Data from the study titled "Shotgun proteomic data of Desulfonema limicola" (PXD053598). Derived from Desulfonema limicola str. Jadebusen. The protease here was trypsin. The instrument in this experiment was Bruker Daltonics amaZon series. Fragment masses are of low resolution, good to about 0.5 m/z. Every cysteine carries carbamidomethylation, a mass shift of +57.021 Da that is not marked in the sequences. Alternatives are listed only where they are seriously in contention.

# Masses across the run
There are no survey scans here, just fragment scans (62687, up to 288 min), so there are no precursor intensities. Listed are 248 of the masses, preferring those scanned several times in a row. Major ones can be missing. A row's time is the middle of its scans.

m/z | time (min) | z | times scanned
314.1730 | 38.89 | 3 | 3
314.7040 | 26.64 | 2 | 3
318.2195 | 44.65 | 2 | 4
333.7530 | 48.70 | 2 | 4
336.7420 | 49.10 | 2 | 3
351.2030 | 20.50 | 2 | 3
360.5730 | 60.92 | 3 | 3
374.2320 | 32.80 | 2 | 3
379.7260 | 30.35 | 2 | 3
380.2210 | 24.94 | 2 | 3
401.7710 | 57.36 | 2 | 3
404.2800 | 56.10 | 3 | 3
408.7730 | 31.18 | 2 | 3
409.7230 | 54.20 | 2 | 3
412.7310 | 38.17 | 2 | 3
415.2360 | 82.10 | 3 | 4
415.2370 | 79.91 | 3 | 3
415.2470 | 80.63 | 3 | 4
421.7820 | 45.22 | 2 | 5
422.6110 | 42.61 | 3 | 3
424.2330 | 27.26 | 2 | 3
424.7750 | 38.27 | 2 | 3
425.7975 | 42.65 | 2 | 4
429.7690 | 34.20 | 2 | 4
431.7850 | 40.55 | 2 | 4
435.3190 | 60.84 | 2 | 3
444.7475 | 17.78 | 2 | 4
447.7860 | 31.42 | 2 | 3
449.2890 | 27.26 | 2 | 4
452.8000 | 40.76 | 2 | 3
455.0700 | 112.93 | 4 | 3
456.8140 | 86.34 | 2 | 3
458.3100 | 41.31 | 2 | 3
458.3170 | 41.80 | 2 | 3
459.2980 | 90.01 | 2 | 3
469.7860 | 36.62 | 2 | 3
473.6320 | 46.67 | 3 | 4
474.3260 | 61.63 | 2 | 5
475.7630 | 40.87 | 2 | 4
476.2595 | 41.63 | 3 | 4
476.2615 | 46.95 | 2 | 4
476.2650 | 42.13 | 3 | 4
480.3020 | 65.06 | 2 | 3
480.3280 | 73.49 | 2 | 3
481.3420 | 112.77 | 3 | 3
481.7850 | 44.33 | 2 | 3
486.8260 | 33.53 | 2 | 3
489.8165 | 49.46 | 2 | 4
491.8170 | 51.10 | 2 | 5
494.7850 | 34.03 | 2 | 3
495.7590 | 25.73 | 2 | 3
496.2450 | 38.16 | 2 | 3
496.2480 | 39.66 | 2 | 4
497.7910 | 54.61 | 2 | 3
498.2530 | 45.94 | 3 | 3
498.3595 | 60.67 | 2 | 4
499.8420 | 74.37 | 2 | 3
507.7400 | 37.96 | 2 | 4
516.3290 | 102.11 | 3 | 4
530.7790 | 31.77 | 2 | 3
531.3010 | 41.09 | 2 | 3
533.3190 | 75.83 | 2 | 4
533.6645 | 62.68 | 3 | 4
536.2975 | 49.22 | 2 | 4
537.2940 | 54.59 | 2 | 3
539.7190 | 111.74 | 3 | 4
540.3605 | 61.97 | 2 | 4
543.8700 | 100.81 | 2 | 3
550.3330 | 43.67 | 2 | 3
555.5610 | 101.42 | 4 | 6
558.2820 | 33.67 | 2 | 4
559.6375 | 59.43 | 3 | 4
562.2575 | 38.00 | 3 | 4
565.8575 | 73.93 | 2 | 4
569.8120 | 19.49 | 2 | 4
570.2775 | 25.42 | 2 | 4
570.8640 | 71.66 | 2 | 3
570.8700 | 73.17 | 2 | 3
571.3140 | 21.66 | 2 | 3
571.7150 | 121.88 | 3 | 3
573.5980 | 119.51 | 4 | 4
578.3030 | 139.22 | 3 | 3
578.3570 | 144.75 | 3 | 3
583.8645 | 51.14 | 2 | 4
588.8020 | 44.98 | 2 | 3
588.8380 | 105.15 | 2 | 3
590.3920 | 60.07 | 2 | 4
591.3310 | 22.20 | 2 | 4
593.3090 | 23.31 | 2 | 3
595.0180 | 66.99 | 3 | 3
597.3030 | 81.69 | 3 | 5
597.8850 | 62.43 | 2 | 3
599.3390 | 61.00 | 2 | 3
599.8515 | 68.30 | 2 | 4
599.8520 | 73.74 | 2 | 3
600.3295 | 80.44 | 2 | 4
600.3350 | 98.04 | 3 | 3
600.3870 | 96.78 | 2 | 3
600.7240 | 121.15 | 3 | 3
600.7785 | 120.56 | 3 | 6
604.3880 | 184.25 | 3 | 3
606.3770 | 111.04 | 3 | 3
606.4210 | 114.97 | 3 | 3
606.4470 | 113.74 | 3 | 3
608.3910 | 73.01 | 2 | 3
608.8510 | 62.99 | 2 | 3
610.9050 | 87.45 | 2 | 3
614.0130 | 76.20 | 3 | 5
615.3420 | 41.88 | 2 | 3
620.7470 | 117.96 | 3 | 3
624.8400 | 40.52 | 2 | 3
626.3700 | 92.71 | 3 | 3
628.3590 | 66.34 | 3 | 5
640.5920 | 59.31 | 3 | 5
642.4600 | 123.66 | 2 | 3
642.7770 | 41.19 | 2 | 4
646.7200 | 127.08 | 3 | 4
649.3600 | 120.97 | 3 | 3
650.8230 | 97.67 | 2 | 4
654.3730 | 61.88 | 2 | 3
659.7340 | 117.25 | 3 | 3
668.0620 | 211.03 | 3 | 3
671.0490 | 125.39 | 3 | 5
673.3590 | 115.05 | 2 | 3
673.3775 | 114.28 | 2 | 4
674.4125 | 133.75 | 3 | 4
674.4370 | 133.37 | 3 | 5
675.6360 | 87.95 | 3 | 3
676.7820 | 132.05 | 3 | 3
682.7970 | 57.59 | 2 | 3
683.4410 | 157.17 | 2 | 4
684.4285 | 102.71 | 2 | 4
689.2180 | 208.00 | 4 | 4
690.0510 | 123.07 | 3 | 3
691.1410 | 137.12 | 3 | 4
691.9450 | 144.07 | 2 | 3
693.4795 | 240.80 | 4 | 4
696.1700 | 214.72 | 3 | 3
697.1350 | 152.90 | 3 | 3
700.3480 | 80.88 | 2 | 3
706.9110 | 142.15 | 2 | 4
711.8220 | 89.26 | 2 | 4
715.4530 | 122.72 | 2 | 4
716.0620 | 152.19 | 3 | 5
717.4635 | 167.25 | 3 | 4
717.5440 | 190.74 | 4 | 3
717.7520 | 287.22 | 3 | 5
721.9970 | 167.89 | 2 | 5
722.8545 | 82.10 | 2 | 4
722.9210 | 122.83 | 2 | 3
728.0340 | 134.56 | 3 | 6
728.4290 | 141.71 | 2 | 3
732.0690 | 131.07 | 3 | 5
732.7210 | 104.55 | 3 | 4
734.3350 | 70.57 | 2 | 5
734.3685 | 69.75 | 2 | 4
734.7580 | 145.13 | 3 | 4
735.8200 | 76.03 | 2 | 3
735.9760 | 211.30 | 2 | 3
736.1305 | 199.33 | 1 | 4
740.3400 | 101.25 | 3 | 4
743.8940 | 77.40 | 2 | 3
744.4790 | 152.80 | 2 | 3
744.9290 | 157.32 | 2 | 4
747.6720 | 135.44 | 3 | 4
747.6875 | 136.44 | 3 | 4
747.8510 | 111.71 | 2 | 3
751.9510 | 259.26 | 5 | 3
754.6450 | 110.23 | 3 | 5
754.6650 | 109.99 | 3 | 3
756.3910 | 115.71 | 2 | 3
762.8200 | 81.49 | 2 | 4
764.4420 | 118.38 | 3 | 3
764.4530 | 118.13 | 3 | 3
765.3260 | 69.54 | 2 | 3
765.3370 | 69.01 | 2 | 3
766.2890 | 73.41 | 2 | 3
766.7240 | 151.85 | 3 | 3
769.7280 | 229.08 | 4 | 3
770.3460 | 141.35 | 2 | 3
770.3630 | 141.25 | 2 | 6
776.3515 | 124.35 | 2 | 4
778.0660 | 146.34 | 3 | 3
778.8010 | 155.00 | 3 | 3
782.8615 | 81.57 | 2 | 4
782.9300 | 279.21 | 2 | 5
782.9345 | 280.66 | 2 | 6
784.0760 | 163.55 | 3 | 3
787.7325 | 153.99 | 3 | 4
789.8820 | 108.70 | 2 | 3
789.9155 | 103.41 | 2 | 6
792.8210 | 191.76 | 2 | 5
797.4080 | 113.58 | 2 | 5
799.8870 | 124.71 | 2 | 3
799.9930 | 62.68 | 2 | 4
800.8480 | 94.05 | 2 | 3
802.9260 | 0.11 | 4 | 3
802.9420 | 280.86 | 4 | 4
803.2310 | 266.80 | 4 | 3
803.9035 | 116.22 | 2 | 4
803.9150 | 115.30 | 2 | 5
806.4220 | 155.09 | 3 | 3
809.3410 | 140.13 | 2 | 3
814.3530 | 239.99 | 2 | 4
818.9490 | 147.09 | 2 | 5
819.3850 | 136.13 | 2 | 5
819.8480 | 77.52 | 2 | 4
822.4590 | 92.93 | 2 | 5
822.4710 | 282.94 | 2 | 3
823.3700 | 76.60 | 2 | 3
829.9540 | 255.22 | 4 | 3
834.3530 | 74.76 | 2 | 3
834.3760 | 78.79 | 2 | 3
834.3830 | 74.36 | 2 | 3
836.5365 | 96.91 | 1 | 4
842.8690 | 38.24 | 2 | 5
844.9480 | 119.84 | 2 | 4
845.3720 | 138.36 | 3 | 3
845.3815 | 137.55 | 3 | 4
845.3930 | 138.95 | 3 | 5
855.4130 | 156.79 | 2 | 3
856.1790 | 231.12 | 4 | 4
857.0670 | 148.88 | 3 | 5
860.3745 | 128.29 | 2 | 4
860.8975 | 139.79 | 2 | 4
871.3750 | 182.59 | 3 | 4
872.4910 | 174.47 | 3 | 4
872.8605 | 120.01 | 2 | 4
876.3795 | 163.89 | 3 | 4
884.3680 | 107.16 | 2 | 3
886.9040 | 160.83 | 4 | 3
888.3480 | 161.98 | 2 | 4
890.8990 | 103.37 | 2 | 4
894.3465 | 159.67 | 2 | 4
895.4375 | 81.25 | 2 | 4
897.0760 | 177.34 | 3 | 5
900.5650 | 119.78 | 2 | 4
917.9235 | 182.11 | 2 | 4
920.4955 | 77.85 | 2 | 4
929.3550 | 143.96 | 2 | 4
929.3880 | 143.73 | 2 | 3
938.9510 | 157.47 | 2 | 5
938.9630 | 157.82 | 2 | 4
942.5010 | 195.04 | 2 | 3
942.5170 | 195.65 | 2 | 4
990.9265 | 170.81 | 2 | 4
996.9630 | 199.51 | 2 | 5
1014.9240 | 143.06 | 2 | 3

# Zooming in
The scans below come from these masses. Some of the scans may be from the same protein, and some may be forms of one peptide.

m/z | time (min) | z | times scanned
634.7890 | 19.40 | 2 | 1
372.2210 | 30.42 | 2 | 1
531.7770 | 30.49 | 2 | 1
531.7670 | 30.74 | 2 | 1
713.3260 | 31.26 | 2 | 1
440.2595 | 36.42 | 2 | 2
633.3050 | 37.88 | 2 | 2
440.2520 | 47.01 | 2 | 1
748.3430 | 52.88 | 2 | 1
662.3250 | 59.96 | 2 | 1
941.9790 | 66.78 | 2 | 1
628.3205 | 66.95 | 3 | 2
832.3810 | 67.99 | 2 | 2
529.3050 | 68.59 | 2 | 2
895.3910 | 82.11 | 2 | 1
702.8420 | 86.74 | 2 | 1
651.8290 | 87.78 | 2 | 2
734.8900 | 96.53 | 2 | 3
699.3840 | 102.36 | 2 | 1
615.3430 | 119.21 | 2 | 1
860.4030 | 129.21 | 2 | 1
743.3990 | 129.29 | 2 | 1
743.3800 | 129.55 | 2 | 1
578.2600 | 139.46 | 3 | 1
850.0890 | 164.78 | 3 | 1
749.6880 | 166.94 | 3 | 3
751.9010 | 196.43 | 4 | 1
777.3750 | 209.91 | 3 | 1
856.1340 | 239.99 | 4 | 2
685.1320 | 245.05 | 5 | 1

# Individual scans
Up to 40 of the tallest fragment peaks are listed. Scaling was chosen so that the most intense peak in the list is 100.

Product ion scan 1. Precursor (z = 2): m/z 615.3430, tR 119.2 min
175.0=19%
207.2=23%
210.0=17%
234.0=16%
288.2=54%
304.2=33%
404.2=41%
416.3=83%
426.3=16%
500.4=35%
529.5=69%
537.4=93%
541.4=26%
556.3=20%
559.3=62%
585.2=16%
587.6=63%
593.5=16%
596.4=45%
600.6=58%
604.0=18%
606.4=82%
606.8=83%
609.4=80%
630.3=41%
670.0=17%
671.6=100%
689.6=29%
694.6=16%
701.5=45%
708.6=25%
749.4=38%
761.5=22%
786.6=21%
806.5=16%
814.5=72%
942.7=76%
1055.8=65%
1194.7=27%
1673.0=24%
Assignment: GWSEVAALQLR
Certainty: confident, 99%
Not ruled out: none in contention
Matched peaks:
- 175.0: y1+
- 288.2: y2+
- 416.3: y3+
- 529.5: y4+
- 600.6: y5+
- 671.6: y6+
- 559.3: b5+
- 630.3: b6+
- 701.5: b7+
- 814.5: b8+
- 942.7: b9+
- 1055.8: b10+
- 541.4: b5-H2O+
- 786.6: a8+
- 606.4: p-H2O++

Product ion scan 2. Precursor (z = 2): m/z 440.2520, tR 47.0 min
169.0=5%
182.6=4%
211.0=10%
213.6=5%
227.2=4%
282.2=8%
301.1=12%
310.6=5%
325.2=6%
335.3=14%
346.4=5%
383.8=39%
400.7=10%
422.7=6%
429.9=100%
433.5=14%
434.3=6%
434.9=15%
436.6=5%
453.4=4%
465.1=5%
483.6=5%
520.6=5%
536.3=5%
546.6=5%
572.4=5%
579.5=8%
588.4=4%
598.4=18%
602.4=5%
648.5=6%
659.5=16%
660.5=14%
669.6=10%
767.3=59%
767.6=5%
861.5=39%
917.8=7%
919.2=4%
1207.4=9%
Assignment: IPAPAEPGK
Certainty: confident, 98%
Not ruled out: none in contention
Matched peaks:
- 301.1: y3+
- 429.9: y4+
- 598.4: y6+
- 669.6: y7+
- 335.3: y7++
- 383.8: y8++
- 211.0: b2+
- 282.2: b3+
- 579.5: b6+

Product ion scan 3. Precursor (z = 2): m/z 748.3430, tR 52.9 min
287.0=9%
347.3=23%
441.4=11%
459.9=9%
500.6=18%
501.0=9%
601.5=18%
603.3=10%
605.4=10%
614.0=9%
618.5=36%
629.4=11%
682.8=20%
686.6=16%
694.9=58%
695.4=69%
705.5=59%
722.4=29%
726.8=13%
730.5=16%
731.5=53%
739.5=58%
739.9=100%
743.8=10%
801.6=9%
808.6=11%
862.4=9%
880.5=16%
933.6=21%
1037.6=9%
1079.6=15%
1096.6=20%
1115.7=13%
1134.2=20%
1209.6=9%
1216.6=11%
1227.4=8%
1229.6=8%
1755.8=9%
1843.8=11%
Assignment: ANTIYNNSGTIGDR
Certainty: probable, 95%
Not ruled out: none in contention
Matched peaks:
- 347.3: y3+
- 618.5: y6+
- 705.5: y7+
- 933.6: y9+
- 1096.6: y10+
- 1209.6: y11+
- 605.4: y11++
- 1079.6: y10-NH3+
- 739.5: p-H2O++

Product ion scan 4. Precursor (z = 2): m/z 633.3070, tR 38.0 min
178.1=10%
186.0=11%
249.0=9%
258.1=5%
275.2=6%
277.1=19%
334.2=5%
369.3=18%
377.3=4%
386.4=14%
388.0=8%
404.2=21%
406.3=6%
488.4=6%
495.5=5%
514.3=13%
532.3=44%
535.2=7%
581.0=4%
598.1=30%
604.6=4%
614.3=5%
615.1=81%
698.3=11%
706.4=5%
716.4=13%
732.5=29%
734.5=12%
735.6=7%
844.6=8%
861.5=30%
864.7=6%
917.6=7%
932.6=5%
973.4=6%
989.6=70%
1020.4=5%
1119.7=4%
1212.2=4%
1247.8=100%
Assignment: FEGAETVQEQK
Certainty: confident, 99%
Not ruled out: none in contention
Matched peaks:
- 275.2: y2+
- 404.2: y3+
- 532.3: y4+
- 732.5: y6+
- 861.5: y7+
- 932.6: y8+
- 989.6: y9+
- 495.5: y9++
- 277.1: b2+
- 334.2: b3+
- 734.5: b7+
- 1119.7: b10+
- 258.1: y2-NH3+
- 386.4: y3-H2O+
- 514.3: y4-H2O+
- 614.3: y5-NH3+
- 716.4: b7-H2O+
- 973.4: b9-H2O+
- 249.0: a2+
- 377.3: a4+
- 706.4: a7+
- 844.6: b8-H2O+ or y7-NH3+
- 735.6: b7+ isotope

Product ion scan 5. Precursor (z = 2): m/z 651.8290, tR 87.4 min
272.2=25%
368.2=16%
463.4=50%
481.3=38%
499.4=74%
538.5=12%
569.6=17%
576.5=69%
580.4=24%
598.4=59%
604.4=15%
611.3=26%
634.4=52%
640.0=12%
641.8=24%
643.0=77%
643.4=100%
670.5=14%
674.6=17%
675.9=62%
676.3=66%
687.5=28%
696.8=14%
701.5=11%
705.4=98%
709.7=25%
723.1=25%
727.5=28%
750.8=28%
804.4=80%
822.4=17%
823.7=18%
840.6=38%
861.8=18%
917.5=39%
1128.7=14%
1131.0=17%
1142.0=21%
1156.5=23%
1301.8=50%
Assignment: ATGGVLVELCQR
Certainty: confident, 99%
Not ruled out: none in contention
Matched peaks:
- 463.4: y3+
- 576.5: y4+
- 705.4: y5+
- 804.4: y6+
- 917.5: y7+
- 499.4: b6+
- 598.4: b7+
- 727.5: b8+
- 840.6: b9+
- 1128.7: b11+
- 687.5: y5-H2O+
- 368.2: b5-H2O+
- 481.3: b6-H2O+
- 580.4: b7-H2O+
- 643.0: p-H2O++

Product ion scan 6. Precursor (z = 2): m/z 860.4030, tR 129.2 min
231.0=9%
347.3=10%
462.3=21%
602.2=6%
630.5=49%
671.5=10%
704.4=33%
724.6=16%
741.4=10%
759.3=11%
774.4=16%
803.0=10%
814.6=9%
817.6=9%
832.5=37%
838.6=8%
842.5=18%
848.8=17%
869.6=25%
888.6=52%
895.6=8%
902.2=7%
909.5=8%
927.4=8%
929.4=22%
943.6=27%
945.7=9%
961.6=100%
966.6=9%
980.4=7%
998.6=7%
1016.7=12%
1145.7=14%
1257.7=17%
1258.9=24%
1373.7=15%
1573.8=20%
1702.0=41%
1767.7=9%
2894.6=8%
Assignment: GLTTCLLEGAELDAEK
Certainty: confident, 99%
Not ruled out: none in contention
Matched peaks:
- 347.3: y3+
- 462.3: y4+
- 704.4: y6+
- 832.5: y8+
- 961.6: y9+
- 759.3: b7+
- 888.6: b8+
- 945.7: b9+
- 1016.7: b10+
- 1145.7: b11+
- 1258.9: b12+
- 1373.7: b13+
- 1573.8: b15+
- 814.6: y8-H2O+
- 943.6: y9-H2O+
- 741.4: b7-H2O+
- 927.4: b9-H2O+
- 998.6: b10-H2O+

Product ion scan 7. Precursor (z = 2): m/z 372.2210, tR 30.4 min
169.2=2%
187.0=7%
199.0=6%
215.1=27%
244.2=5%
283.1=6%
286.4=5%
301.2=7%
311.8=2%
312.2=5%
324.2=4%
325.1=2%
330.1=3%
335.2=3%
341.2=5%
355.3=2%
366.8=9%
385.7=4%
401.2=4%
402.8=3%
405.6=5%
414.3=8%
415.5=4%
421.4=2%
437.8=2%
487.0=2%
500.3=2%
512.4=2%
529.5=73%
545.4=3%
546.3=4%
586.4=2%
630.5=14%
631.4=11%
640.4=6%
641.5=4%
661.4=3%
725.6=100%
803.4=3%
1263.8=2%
Assignment: ITDIGPK
Certainty: confident, 99%
Not ruled out: none in contention
Matched peaks:
- 244.2: y2+
- 301.2: y3+
- 414.3: y4+
- 529.5: y5+
- 630.5: y6+
- 215.1: b2+
- 330.1: b3+
- 500.3: b5+
- 283.1: y3-H2O+
- 312.2: b3-H2O+

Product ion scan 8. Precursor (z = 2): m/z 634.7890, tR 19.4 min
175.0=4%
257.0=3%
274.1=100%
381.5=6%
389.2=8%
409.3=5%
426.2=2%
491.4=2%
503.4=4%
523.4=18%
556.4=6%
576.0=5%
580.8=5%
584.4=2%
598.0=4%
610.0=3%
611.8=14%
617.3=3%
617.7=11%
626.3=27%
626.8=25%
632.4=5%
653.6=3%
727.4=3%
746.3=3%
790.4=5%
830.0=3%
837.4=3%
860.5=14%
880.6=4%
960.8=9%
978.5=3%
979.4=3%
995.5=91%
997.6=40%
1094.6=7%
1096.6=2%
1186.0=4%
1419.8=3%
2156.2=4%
Assignment: TGLHNNNEDVR
Certainty: confident, 99%
Not ruled out: none in contention
Matched peaks:
- 274.1: y2+
- 389.2: y3+
- 632.4: y5+
- 860.5: y7+
- 997.6: y8+
- 584.4: y10++
- 409.3: b4+
- 523.4: b5+
- 880.6: b8+
- 995.5: b9+
- 1094.6: b10+
- 979.4: y8-H2O+
- 978.5: b9-NH3+
- 381.5: a4+

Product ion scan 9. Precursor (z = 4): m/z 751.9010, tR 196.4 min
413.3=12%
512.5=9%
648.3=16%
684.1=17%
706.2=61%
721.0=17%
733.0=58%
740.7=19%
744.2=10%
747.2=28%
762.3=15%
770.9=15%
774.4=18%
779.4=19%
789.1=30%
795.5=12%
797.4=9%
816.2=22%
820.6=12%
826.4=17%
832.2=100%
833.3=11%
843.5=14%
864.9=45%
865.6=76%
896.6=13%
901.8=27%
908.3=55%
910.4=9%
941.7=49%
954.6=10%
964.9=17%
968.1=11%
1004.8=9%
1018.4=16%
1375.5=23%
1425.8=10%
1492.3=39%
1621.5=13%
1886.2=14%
Assignment: IAVEVCDGVFIHSLVGNLKPGDIPAEVR
Certainty: probable, 90%
Not ruled out: none in contention
Matched peaks:
- 733.0: y14++
- 789.1: y15++
- 901.8: y17++
- 864.9: y24+++
- 908.3: y25+++
- 964.9: y27+++
- 413.3: b4+
- 512.5: b5+
- 770.9: b14++
- 820.6: b15++
- 774.4: b22+++
- 826.4: b8-H2O+

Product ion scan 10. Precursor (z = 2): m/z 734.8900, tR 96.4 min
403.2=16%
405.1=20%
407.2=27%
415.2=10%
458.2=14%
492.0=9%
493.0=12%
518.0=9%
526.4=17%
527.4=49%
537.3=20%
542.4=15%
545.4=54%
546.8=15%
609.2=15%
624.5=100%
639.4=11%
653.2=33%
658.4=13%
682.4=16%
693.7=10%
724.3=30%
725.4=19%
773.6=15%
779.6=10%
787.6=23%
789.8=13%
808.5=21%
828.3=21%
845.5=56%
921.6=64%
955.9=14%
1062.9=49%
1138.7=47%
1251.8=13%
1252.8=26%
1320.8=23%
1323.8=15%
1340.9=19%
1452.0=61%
Assignment: KYDQFYPPVIAK
Certainty: confident, 99%
Not ruled out: none in contention
Matched peaks:
- 527.4: y5+
- 624.5: y6+
- 787.6: y7+
- 1062.9: y9+
- 1340.9: y11+
- 407.2: b3+
- 682.4: b5+
- 845.5: b6+
- 1138.7: b9+
- 1251.8: b10+
- 1323.8: y11-NH3+

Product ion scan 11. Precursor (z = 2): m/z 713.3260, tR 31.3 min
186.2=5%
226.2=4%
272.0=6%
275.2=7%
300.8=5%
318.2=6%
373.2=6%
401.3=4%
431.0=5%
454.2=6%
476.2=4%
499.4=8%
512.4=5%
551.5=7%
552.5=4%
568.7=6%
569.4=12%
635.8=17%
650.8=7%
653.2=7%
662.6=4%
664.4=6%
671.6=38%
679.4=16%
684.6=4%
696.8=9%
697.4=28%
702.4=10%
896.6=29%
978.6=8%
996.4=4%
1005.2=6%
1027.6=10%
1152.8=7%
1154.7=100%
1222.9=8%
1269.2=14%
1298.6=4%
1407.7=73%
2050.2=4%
Assignment: VGDEEGCKFEAGK
Certainty: confident, 99%
Not ruled out: none in contention
Matched peaks:
- 275.2: y3+
- 551.5: y5+
- 679.4: y6+
- 896.6: y8+
- 1154.7: y10+
- 272.0: b3+
- 401.3: b4+
- 186.2: y2-H2O+
- 662.6: y6-NH3+
- 512.4: b5-H2O+
- 569.4: b6-H2O+
- 373.2: a4+

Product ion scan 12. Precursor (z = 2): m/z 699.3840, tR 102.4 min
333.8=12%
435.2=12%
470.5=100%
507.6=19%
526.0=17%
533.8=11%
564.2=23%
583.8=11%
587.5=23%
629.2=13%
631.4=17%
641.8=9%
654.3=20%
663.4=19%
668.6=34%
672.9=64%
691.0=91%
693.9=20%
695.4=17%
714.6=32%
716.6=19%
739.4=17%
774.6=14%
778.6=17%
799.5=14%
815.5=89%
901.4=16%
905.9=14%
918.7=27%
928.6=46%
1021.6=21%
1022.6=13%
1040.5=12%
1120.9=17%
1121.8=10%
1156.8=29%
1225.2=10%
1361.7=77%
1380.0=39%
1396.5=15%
Assignment: IQDILTDEPVVR
Certainty: confident, 99%
Not ruled out: none in contention
Matched peaks:
- 470.5: y4+
- 714.6: y6+
- 815.5: y7+
- 1156.8: y10+
- 799.5: b7+
- 928.6: y8+ or b8+

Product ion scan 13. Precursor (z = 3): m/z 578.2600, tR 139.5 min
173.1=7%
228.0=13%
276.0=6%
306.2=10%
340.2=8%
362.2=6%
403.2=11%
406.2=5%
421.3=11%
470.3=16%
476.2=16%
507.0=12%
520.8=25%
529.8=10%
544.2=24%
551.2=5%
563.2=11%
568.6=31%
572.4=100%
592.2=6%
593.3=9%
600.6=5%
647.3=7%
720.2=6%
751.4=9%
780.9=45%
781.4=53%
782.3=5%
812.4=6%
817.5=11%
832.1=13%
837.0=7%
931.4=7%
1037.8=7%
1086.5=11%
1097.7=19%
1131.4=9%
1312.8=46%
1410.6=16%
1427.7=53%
Assignment: ATMDEVFKDFQDMR
Certainty: confident, 98%
Not ruled out: none in contention
Matched peaks:
- 306.2: y2+
- 421.3: y3+
- 406.2: y6++
- 470.3: y7++
- 1086.5: y8+
- 544.2: y8++
- 780.9: y12++
- 173.1: b2+
- 647.3: b6+
- 1312.8: b11+
- 1427.7: b12+
- 403.2: y3-H2O+
- 1410.6: b12-NH3+
- 572.4: p-H2O+++

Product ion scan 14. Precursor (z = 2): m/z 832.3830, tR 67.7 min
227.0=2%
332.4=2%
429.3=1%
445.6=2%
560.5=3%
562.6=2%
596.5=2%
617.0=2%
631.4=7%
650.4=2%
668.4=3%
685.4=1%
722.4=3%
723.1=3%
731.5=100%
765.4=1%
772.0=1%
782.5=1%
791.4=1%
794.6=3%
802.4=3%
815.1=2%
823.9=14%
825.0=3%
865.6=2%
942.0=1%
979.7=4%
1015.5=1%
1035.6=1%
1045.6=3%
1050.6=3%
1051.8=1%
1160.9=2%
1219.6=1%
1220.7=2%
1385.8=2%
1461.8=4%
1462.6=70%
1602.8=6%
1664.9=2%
Assignment: TTPEGQANAYADLQGK
Certainty: confident, 99%
Not ruled out: none in contention
Matched peaks:
- 332.4: y3+
- 445.6: y4+
- 560.5: y5+
- 631.4: y6+
- 794.6: y7+
- 979.7: y9+
- 1050.6: y10+
- 1461.8: y14+
- 731.5: y14++
- 1219.6: b12+
- 722.4: y14-H2O++
- 596.5: b6-H2O+
- 668.4: b7-NH3+
- 1051.8: y10+ isotope

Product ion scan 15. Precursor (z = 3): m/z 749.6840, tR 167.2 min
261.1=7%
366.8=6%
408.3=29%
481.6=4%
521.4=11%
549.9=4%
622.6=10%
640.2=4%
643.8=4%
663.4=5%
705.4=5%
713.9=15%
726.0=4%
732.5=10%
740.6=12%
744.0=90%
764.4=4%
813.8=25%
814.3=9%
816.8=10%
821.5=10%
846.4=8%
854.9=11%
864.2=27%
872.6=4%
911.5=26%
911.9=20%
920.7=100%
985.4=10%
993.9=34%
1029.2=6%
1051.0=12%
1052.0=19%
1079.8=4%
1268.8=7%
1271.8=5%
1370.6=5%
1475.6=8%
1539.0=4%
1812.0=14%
Assignment: DHAGVGDFYGMFEAQTIFNK
Certainty: probable, 90%
Not ruled out: none in contention
Matched peaks:
- 408.3: y3+
- 521.4: y4+
- 622.6: y5+
- 821.5: y7+
- 481.6: b9++
- 713.9: b13++
- 813.8: b15++
- 864.2: b16++
- 920.7: b17++
- 993.9: b18++
- 1051.0: b19++
- 732.5: y6-H2O+
- 1079.8: y9-H2O+
- 640.2: b12-H2O++
- 740.6: b14-H2O++
- 854.9: b16-H2O++
- 911.5: b17-H2O++
- 744.0: p-H2O+++

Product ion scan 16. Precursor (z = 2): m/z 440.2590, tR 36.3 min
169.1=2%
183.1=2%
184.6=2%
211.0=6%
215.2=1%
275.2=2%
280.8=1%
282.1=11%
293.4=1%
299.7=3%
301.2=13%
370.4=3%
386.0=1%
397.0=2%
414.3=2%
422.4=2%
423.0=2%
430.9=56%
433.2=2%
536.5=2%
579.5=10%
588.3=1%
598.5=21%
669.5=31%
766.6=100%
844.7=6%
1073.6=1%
The same precursor as scan 2, but 11 min earlier. Shared peaks include that scan's b2+, b3+, b6+, y3+, y6+ and y7+.
Assignment: IPAPAEPGK
Certainty: confident, 99%
Not ruled out: none in contention
Matched peaks:
- 301.2: y3+
- 598.5: y6+
- 299.7: y6++
- 669.5: y7+
- 766.6: y8+
- 211.0: b2+
- 282.1: b3+
- 579.5: b6+
- 183.1: a2+
- 422.4: a5+
- 430.9: p-H2O++

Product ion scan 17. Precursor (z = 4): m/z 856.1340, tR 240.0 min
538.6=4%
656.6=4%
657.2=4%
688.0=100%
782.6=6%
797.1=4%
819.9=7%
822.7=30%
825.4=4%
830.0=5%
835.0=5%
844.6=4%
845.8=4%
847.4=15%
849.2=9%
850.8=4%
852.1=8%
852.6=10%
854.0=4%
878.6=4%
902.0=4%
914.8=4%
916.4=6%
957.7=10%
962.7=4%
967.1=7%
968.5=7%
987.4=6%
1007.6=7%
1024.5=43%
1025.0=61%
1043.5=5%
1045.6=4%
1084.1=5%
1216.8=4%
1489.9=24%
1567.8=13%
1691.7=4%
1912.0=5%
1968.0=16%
Assignment: FFDKCELEFTHHLIDDFRDPAYYTWR
Certainty: probable, 90%
Not ruled out: none in contention
Matched peaks:
- 688.0: y10++
- 1489.9: y11+
- 916.4: y14++
- 1968.0: y15+
- 1043.5: y24+++
- 852.6: b13++
- 967.1: b15++
- 1024.5: b16++
- 849.2: b20-H2O+++
- 822.7: b19+++ or y19-NH3+++

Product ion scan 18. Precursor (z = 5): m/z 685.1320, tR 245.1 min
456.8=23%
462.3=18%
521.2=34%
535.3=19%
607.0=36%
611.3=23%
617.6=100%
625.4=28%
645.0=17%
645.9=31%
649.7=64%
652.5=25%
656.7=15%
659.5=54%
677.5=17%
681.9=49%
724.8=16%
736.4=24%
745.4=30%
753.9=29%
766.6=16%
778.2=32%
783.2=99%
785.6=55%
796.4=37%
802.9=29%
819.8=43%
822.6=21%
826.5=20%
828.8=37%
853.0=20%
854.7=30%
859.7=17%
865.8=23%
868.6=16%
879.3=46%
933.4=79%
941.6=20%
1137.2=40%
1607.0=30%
Assignment: FFDKCELEFTHHLIDDFRDPAYYTWR
Certainty: confident, 99%
Not ruled out: none in contention
Matched peaks:
- 462.3: y3+
- 625.4: y4+
- 745.4: y11++
- 802.9: y12++
- 611.3: y14+++
- 656.7: y15+++
- 865.8: y20+++
- 535.3: b8++
- 659.5: b10++
- 796.4: b12++
- 853.0: b13++
- 607.0: b14+++
- 645.0: b15+++
- 933.4: b22+++
- 521.2: b4-NH3+
- 736.4: y17+++ or y11-H2O++
- 859.7: y13++ or y6+

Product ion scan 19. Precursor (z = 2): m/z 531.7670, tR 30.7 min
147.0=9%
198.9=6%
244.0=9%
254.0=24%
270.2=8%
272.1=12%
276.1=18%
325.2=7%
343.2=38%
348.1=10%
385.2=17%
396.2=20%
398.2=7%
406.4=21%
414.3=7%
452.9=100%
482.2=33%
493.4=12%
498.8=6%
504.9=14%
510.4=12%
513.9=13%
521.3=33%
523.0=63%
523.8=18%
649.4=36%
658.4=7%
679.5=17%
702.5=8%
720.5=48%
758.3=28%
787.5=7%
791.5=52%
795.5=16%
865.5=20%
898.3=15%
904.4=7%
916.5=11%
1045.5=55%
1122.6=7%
Assignment: ASIAAQNMEK
Certainty: confident, 99%
Not ruled out: none in contention
Matched peaks:
- 147.0: y1+
- 276.1: y2+
- 521.3: y4+
- 649.4: y5+
- 720.5: y6+
- 791.5: y7+
- 904.4: y8+
- 452.9: y8++
- 272.1: b3+
- 343.2: b4+
- 414.3: b5+
- 787.5: b8+
- 916.5: b9+
- 702.5: y6-H2O+
- 254.0: b3-H2O+
- 898.3: b9-H2O+
- 244.0: a3+
- 396.2: b5-H2O+ or y7++
- 523.0: p-H2O++

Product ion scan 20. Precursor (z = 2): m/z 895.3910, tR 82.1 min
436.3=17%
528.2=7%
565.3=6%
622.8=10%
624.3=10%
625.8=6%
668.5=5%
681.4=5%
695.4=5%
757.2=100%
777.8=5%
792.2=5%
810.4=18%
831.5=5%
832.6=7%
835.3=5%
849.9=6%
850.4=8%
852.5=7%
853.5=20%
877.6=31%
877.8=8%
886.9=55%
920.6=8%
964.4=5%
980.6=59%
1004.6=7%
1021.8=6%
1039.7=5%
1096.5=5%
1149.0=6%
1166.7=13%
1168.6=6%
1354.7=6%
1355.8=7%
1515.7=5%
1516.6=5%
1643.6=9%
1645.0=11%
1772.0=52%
Assignment: FEMTDADKTWECEK
Certainty: confident, 99%
Not ruled out: none in contention
Matched peaks:
- 436.3: y3+
- 565.3: y4+
- 852.5: y6+
- 980.6: y7+
- 1166.7: y9+
- 757.2: y12++
- 624.3: b5+
- 695.4: b6+
- 810.4: b7+
- 1039.7: b9+
- 1354.7: b11+
- 1643.6: b13+
- 835.3: y6-NH3+
- 792.2: b7-H2O+
- 920.6: b8-H2O+

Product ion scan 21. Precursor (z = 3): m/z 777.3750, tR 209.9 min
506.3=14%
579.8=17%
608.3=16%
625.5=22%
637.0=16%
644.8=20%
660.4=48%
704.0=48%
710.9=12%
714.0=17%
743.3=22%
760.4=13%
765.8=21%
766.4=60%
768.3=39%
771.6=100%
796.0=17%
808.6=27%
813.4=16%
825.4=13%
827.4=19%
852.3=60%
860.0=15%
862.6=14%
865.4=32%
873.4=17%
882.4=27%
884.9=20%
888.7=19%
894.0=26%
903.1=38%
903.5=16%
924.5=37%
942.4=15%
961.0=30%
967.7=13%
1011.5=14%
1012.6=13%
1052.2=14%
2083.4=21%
Assignment: VQGDLIMMGIGGFSPLTSFMTK
Certainty: probable, 90%
Not ruled out: none in contention
Matched peaks:
- 827.4: y7+
- 924.5: y8+
- 1011.5: y9+
- 506.3: y9++
- 579.8: y10++
- 637.0: y12++
- 1052.2: y20++
- 660.4: b13++
- 704.0: b14++
- 903.1: b18++
- 743.3: b15-H2O++
- 894.0: b18-H2O++
- 967.7: b19-H2O++
- 608.3: y11++ or b6-H2O+
- 771.6: p-H2O+++

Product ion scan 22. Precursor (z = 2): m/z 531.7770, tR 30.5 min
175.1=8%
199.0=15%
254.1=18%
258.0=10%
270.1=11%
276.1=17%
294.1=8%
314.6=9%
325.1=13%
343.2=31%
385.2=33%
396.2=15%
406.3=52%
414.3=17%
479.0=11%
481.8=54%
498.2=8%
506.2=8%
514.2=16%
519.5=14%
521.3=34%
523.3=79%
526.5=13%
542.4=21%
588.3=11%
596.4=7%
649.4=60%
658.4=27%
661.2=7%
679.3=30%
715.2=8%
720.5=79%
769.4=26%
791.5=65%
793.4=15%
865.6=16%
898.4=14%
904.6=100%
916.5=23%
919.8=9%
Same precursor as scan 19 and at about the same time. The peaks in common include that scan's b5+, b9+, y2+, y4+, y5+, y6+, y7+ and y8+.
Assignment: ASIAAQNMEK
Certainty: confident, 99%
Not ruled out: none in contention
Matched peaks:
- 276.1: y2+
- 521.3: y4+
- 649.4: y5+
- 720.5: y6+
- 791.5: y7+
- 904.6: y8+
- 343.2: b4+
- 414.3: b5+
- 542.4: b6+
- 916.5: b9+
- 769.4: b8-H2O+
- 898.4: b9-H2O+
- 396.2: y7++ or b5-H2O+

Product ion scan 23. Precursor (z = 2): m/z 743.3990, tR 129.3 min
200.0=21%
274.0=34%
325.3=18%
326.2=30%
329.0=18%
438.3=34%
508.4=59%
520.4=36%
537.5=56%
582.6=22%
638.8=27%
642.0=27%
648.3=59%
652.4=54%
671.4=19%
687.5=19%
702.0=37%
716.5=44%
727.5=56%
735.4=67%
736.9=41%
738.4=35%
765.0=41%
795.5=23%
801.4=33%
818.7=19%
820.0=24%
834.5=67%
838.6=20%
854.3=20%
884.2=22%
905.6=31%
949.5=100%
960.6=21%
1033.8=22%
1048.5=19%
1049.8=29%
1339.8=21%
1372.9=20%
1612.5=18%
Assignment: IPNLVDWSTGEVR
Certainty: confident, 99%
Not ruled out: none in contention
Matched peaks:
- 648.3: y6+
- 834.5: y7+
- 949.5: y8+
- 1048.5: y9+
- 638.8: y11++
- 1372.9: y12+
- 325.3: b3+
- 438.3: b4+
- 537.5: b5+
- 652.4: b6+
- 838.6: b7+
- 520.4: b5-NH3+

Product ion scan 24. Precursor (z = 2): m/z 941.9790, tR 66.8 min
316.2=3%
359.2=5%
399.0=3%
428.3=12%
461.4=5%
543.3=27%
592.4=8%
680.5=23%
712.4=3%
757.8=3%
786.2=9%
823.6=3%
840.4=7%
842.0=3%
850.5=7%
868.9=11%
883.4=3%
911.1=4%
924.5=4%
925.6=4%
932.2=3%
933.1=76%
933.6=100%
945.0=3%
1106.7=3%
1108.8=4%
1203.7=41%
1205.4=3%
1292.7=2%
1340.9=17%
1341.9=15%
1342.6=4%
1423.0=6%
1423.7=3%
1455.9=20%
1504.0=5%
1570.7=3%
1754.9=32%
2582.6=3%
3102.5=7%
Assignment: IAKDDHPGVQMVMEQGK
Certainty: confident, 99%
Not ruled out: none in contention
Matched peaks:
- 461.4: y4+
- 592.4: y5+
- 1106.7: y10+
- 1203.7: y11+
- 1340.9: y12+
- 1455.9: y13+
- 1570.7: y14+
- 786.2: y14++
- 428.3: b4+
- 543.3: b5+
- 680.5: b6+
- 868.9: b16++
- 933.1: p-H2O++
- 1341.9: y12+ isotope

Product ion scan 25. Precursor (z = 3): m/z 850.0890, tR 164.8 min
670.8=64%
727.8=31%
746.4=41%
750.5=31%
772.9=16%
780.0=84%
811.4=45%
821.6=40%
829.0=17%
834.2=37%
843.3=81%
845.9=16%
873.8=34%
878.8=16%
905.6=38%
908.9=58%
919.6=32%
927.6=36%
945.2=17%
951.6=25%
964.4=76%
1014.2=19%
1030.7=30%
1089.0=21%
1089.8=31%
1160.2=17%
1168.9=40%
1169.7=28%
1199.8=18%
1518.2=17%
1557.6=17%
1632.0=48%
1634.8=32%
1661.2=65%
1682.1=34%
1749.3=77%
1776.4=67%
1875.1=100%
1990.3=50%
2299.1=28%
Assignment: VLCDADVDAADLHLLTNPDILVR
Certainty: probable, 90%
Not ruled out: none in contention
Matched peaks:
- 927.6: y8+
- 1661.2: y15+
- 1875.1: y17+
- 1990.3: y18+
- 1089.0: y20++
- 1168.9: y21++
- 1030.7: b10+

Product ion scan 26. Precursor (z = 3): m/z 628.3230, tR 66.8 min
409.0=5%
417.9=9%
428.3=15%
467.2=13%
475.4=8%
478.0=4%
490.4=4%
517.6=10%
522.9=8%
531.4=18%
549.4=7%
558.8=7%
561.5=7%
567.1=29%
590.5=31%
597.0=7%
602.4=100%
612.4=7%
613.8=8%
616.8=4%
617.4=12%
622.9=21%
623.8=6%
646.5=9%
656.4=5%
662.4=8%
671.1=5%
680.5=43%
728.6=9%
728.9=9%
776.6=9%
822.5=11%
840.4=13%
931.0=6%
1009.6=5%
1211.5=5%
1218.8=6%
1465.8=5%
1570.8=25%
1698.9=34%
The same neutral mass as scan 24, in a different charge state and at about the same time. The peaks in common include scan 24's b4+, b6+ and y14+.
Assignment: IAKDDHPGVQMVMEQGK
Certainty: confident, 99%
Not ruled out: none in contention
Matched peaks:
- 822.5: y7+
- 602.4: y11++
- 671.1: y12++
- 728.6: y13++
- 1570.8: y14+
- 1698.9: y15+
- 567.1: y15+++
- 590.5: y16+++
- 428.3: b4+
- 680.5: b6+
- 417.9: b8++
- 531.4: b10++
- 597.0: b11++
- 646.5: b12++
- 776.6: b14++
- 840.4: b15++
- 409.0: b8-H2O++
- 475.4: b13+++ or y8++

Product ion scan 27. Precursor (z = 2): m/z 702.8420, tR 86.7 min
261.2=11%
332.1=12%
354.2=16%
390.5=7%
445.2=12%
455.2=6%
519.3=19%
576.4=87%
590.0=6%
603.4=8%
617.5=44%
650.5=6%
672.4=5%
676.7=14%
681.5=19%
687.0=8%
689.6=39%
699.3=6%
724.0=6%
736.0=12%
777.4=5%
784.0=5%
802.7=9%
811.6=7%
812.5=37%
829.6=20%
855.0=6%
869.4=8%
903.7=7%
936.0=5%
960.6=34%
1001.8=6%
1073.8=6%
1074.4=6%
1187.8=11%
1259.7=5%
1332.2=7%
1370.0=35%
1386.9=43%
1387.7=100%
Assignment: GNCIGTLLGEENK
Certainty: confident, 99%
Not ruled out: none in contention
Matched peaks:
- 261.2: y2+
- 390.5: y3+
- 519.3: y4+
- 576.4: y5+
- 689.6: y6+
- 802.7: y7+
- 903.7: y8+
- 960.6: y9+
- 1073.8: y10+
- 617.5: y11++
- 332.1: b3+
- 445.2: b4+
- 603.4: b6+
- 829.6: b8+
- 672.4: y6-NH3+
- 699.3: b7-NH3+
- 811.6: b8-H2O+
- 812.5: b8-NH3+
- 869.4: b9-NH3+

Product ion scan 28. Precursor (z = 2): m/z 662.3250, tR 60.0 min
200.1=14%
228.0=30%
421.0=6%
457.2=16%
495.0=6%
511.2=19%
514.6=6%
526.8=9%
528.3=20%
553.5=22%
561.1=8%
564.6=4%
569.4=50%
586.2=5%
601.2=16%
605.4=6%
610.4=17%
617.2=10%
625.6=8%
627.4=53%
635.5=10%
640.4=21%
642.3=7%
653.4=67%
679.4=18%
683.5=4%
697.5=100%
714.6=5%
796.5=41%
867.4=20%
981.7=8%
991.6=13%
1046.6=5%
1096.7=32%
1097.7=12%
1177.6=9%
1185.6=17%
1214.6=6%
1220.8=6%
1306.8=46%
Assignment: NIDNAVGSGSFDK
Certainty: confident, 99%
Not ruled out: none in contention
Matched peaks:
- 553.5: y5+
- 640.4: y6+
- 697.5: y7+
- 796.5: y8+
- 867.4: y9+
- 981.7: y10+
- 1096.7: y11+
- 605.4: y12++
- 228.0: b2+
- 457.2: b4+
- 528.3: b5+
- 627.4: b6+
- 1177.6: b12+
- 679.4: y7-H2O+
- 511.2: b5-NH3+
- 610.4: b6-NH3+
- 200.1: a2+
- 653.4: p-H2O++
- 1097.7: y11+ isotope

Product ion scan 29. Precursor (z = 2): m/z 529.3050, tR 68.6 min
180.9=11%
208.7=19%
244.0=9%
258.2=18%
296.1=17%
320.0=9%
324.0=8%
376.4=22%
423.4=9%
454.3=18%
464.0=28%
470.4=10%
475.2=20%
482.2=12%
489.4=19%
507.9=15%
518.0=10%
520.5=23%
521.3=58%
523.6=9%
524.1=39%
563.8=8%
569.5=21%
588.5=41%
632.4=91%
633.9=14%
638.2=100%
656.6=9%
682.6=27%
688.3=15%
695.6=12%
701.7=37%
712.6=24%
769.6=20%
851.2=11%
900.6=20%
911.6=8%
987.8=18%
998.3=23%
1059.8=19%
Assignment: GEAVIVLQTK
Certainty: confident, 99%
Not ruled out: none in contention
Matched peaks:
- 376.4: y3+
- 489.4: y4+
- 588.5: y5+
- 701.7: y6+
- 258.2: b3+
- 470.4: b5+
- 569.5: b6+
- 682.6: b7+
- 911.6: b9+
- 520.5: p-H2O++
- 521.3: p-NH3++

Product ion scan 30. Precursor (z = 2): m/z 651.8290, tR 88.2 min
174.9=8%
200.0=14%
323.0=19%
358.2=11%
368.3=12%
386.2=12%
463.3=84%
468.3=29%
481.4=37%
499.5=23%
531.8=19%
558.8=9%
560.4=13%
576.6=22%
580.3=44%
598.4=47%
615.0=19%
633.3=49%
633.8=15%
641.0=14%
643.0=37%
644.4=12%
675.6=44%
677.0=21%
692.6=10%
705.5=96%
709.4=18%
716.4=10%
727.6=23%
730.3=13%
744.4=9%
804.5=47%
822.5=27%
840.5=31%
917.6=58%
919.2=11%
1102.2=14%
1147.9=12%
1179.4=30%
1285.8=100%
Same precursor as scan 5. Shared peaks include that scan's b7+, b8+, b9+, y3+, y4+, y5+, y6+ and y7+.
Assignment: ATGGVLVELCQR
Certainty: confident, 99%
Not ruled out: none in contention
Matched peaks:
- 463.3: y3+
- 576.6: y4+
- 705.5: y5+
- 804.5: y6+
- 917.6: y7+
- 386.2: b5+
- 499.5: b6+
- 598.4: b7+
- 727.6: b8+
- 840.5: b9+
- 368.3: b5-H2O+
- 481.4: b6-H2O+
- 709.4: b8-H2O+
- 822.5: b9-H2O+
- 358.2: a5+
- 643.0: p-H2O++

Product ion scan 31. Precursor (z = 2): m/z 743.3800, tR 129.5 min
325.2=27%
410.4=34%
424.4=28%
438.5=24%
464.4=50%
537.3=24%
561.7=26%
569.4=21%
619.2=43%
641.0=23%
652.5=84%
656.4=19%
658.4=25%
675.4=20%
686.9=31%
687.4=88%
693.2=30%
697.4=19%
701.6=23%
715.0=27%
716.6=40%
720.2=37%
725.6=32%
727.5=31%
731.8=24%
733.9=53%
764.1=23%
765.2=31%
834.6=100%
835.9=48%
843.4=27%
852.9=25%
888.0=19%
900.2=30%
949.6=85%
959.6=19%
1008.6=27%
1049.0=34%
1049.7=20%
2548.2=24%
The same precursor as scan 23 and at about the same time. Shared peaks include scan 23's b3+, b4+, b5+, b6+, y7+, y8+ and y9+.
Assignment: IPNLVDWSTGEVR
Certainty: confident, 99%
Not ruled out: none in contention
Matched peaks:
- 561.7: y5+
- 834.6: y7+
- 949.6: y8+
- 1049.0: y9+
- 686.9: y12++
- 325.2: b3+
- 438.5: b4+
- 537.3: b5+
- 652.5: b6+
- 1008.6: b9-H2O+
- 410.4: a4+

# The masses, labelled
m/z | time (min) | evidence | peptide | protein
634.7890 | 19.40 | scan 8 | TGLHNNNEDVR | SH3-like and AMIN domains-containing (A0A975B4F1)
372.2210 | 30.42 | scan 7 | ITDIGPK | dsrB
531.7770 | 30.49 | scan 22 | ASIAAQNMEK | acdA3
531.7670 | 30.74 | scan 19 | ASIAAQNMEK | acdA3
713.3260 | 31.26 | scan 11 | VGDEEGCKFEAGK | acdA3
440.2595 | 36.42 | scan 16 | IPAPAEPGK | sat
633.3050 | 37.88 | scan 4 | FEGAETVQEQK | mce
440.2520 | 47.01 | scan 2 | IPAPAEPGK | sat
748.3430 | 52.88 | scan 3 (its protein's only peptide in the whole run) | ANTIYNNSGTIGDR | Carboxypeptidase-like domain-containing protein (A0A975B5X9) (rests on one peptide)
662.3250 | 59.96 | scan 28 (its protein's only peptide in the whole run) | NIDNAVGSGSFDK | Outer membrane efflux protein domain-containing protein (A0A975BBX8) (rests on one peptide)
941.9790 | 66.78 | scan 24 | IAKDDHPGVQMVMEQGK | sat
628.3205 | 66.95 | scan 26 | IAKDDHPGVQMVMEQGK | sat
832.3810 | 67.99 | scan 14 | TTPEGQANAYADLQGK | aprB
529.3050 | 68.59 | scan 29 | GEAVIVLQTK | SH3-like and AMIN domains-containing (A0A975B4F1)
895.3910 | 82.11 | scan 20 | FEMTDADKTWECEK | sat
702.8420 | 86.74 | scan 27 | GNCIGTLLGEENK | acdA3
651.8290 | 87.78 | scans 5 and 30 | ATGGVLVELCQR | mce
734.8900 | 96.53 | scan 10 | KYDQFYPPVIAK | dsrB
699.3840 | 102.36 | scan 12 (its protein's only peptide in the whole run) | IQDILTDEPVVR | Uncharacterized protein (A0A975GFU2) (rests on one peptide)
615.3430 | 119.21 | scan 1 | GWSEVAALQLR | sat
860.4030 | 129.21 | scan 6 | GLTTCLLEGAELDAEK | sat
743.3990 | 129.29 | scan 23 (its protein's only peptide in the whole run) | IPNLVDWSTGEVR | DUF35 (A0A975B764) (rests on one peptide)
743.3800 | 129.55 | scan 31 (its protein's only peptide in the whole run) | IPNLVDWSTGEVR | DUF35 (A0A975B764) (rests on one peptide)
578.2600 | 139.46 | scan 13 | ATMDEVFKDFQDMR | dsrB
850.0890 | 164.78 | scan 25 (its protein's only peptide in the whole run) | VLCDADVDAADLHLLTNPDILVR | CobQ/CobB/MinD/ParA nucleotide binding domain-containing protein (A0A975GIX3) (rests on one peptide)
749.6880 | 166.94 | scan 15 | DHAGVGDFYGMFEAQTIFNK | sat
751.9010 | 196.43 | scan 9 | IAVEVCDGVFIHSLVGNLKPGDIPAEVR | sat
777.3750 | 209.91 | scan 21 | VQGDLIMMGIGGFSPLTSFMTK | sat
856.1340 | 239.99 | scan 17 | FFDKCELEFTHHLIDDFRDPAYYTWR | dsrB
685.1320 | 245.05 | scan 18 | FFDKCELEFTHHLIDDFRDPAYYTWR | dsrB

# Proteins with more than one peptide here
- Scans 1, 2, 6, 9, 15, 16, 20, 21, 24 and 26: 8 peptides of sulfate adenylyltransferase (sat, A0A975BEK4). These scans cover residues 12-27, 42-63, 118-131, 147-163, 200-210, 223-250 and 304-332 of its 418 residues.
- Scans 4, 5 and 30: 2 peptides of Methylmalonyl-CoA epimerase (mce, A0A975B602). These scans cover residues 31-41 and 122-133 of its 133 residues.
- Scans 7, 10, 13, 17 and 18: 4 peptides of Sulfite reductase, dissimilatory-type, subunit beta (dsrB, A0A975GFU4). These scans cover residues 18-36, 164-177 and 349-374 of its 381 residues.
- Scans 8 and 29: 2 peptides of SH3-like and AMIN domains-containing (dnl_08290, A0A975B4F1). These scans cover residues 82-91 and 261-271 of its 301 residues.
- Scans 11, 19, 22 and 27: 3 peptides of 3-methylmercaptopropionyl-CoA dehydrogenase (acdA3, A0A975BA48). These scans cover residues 59-71, 273-285 and 542-551 of its 603 residues.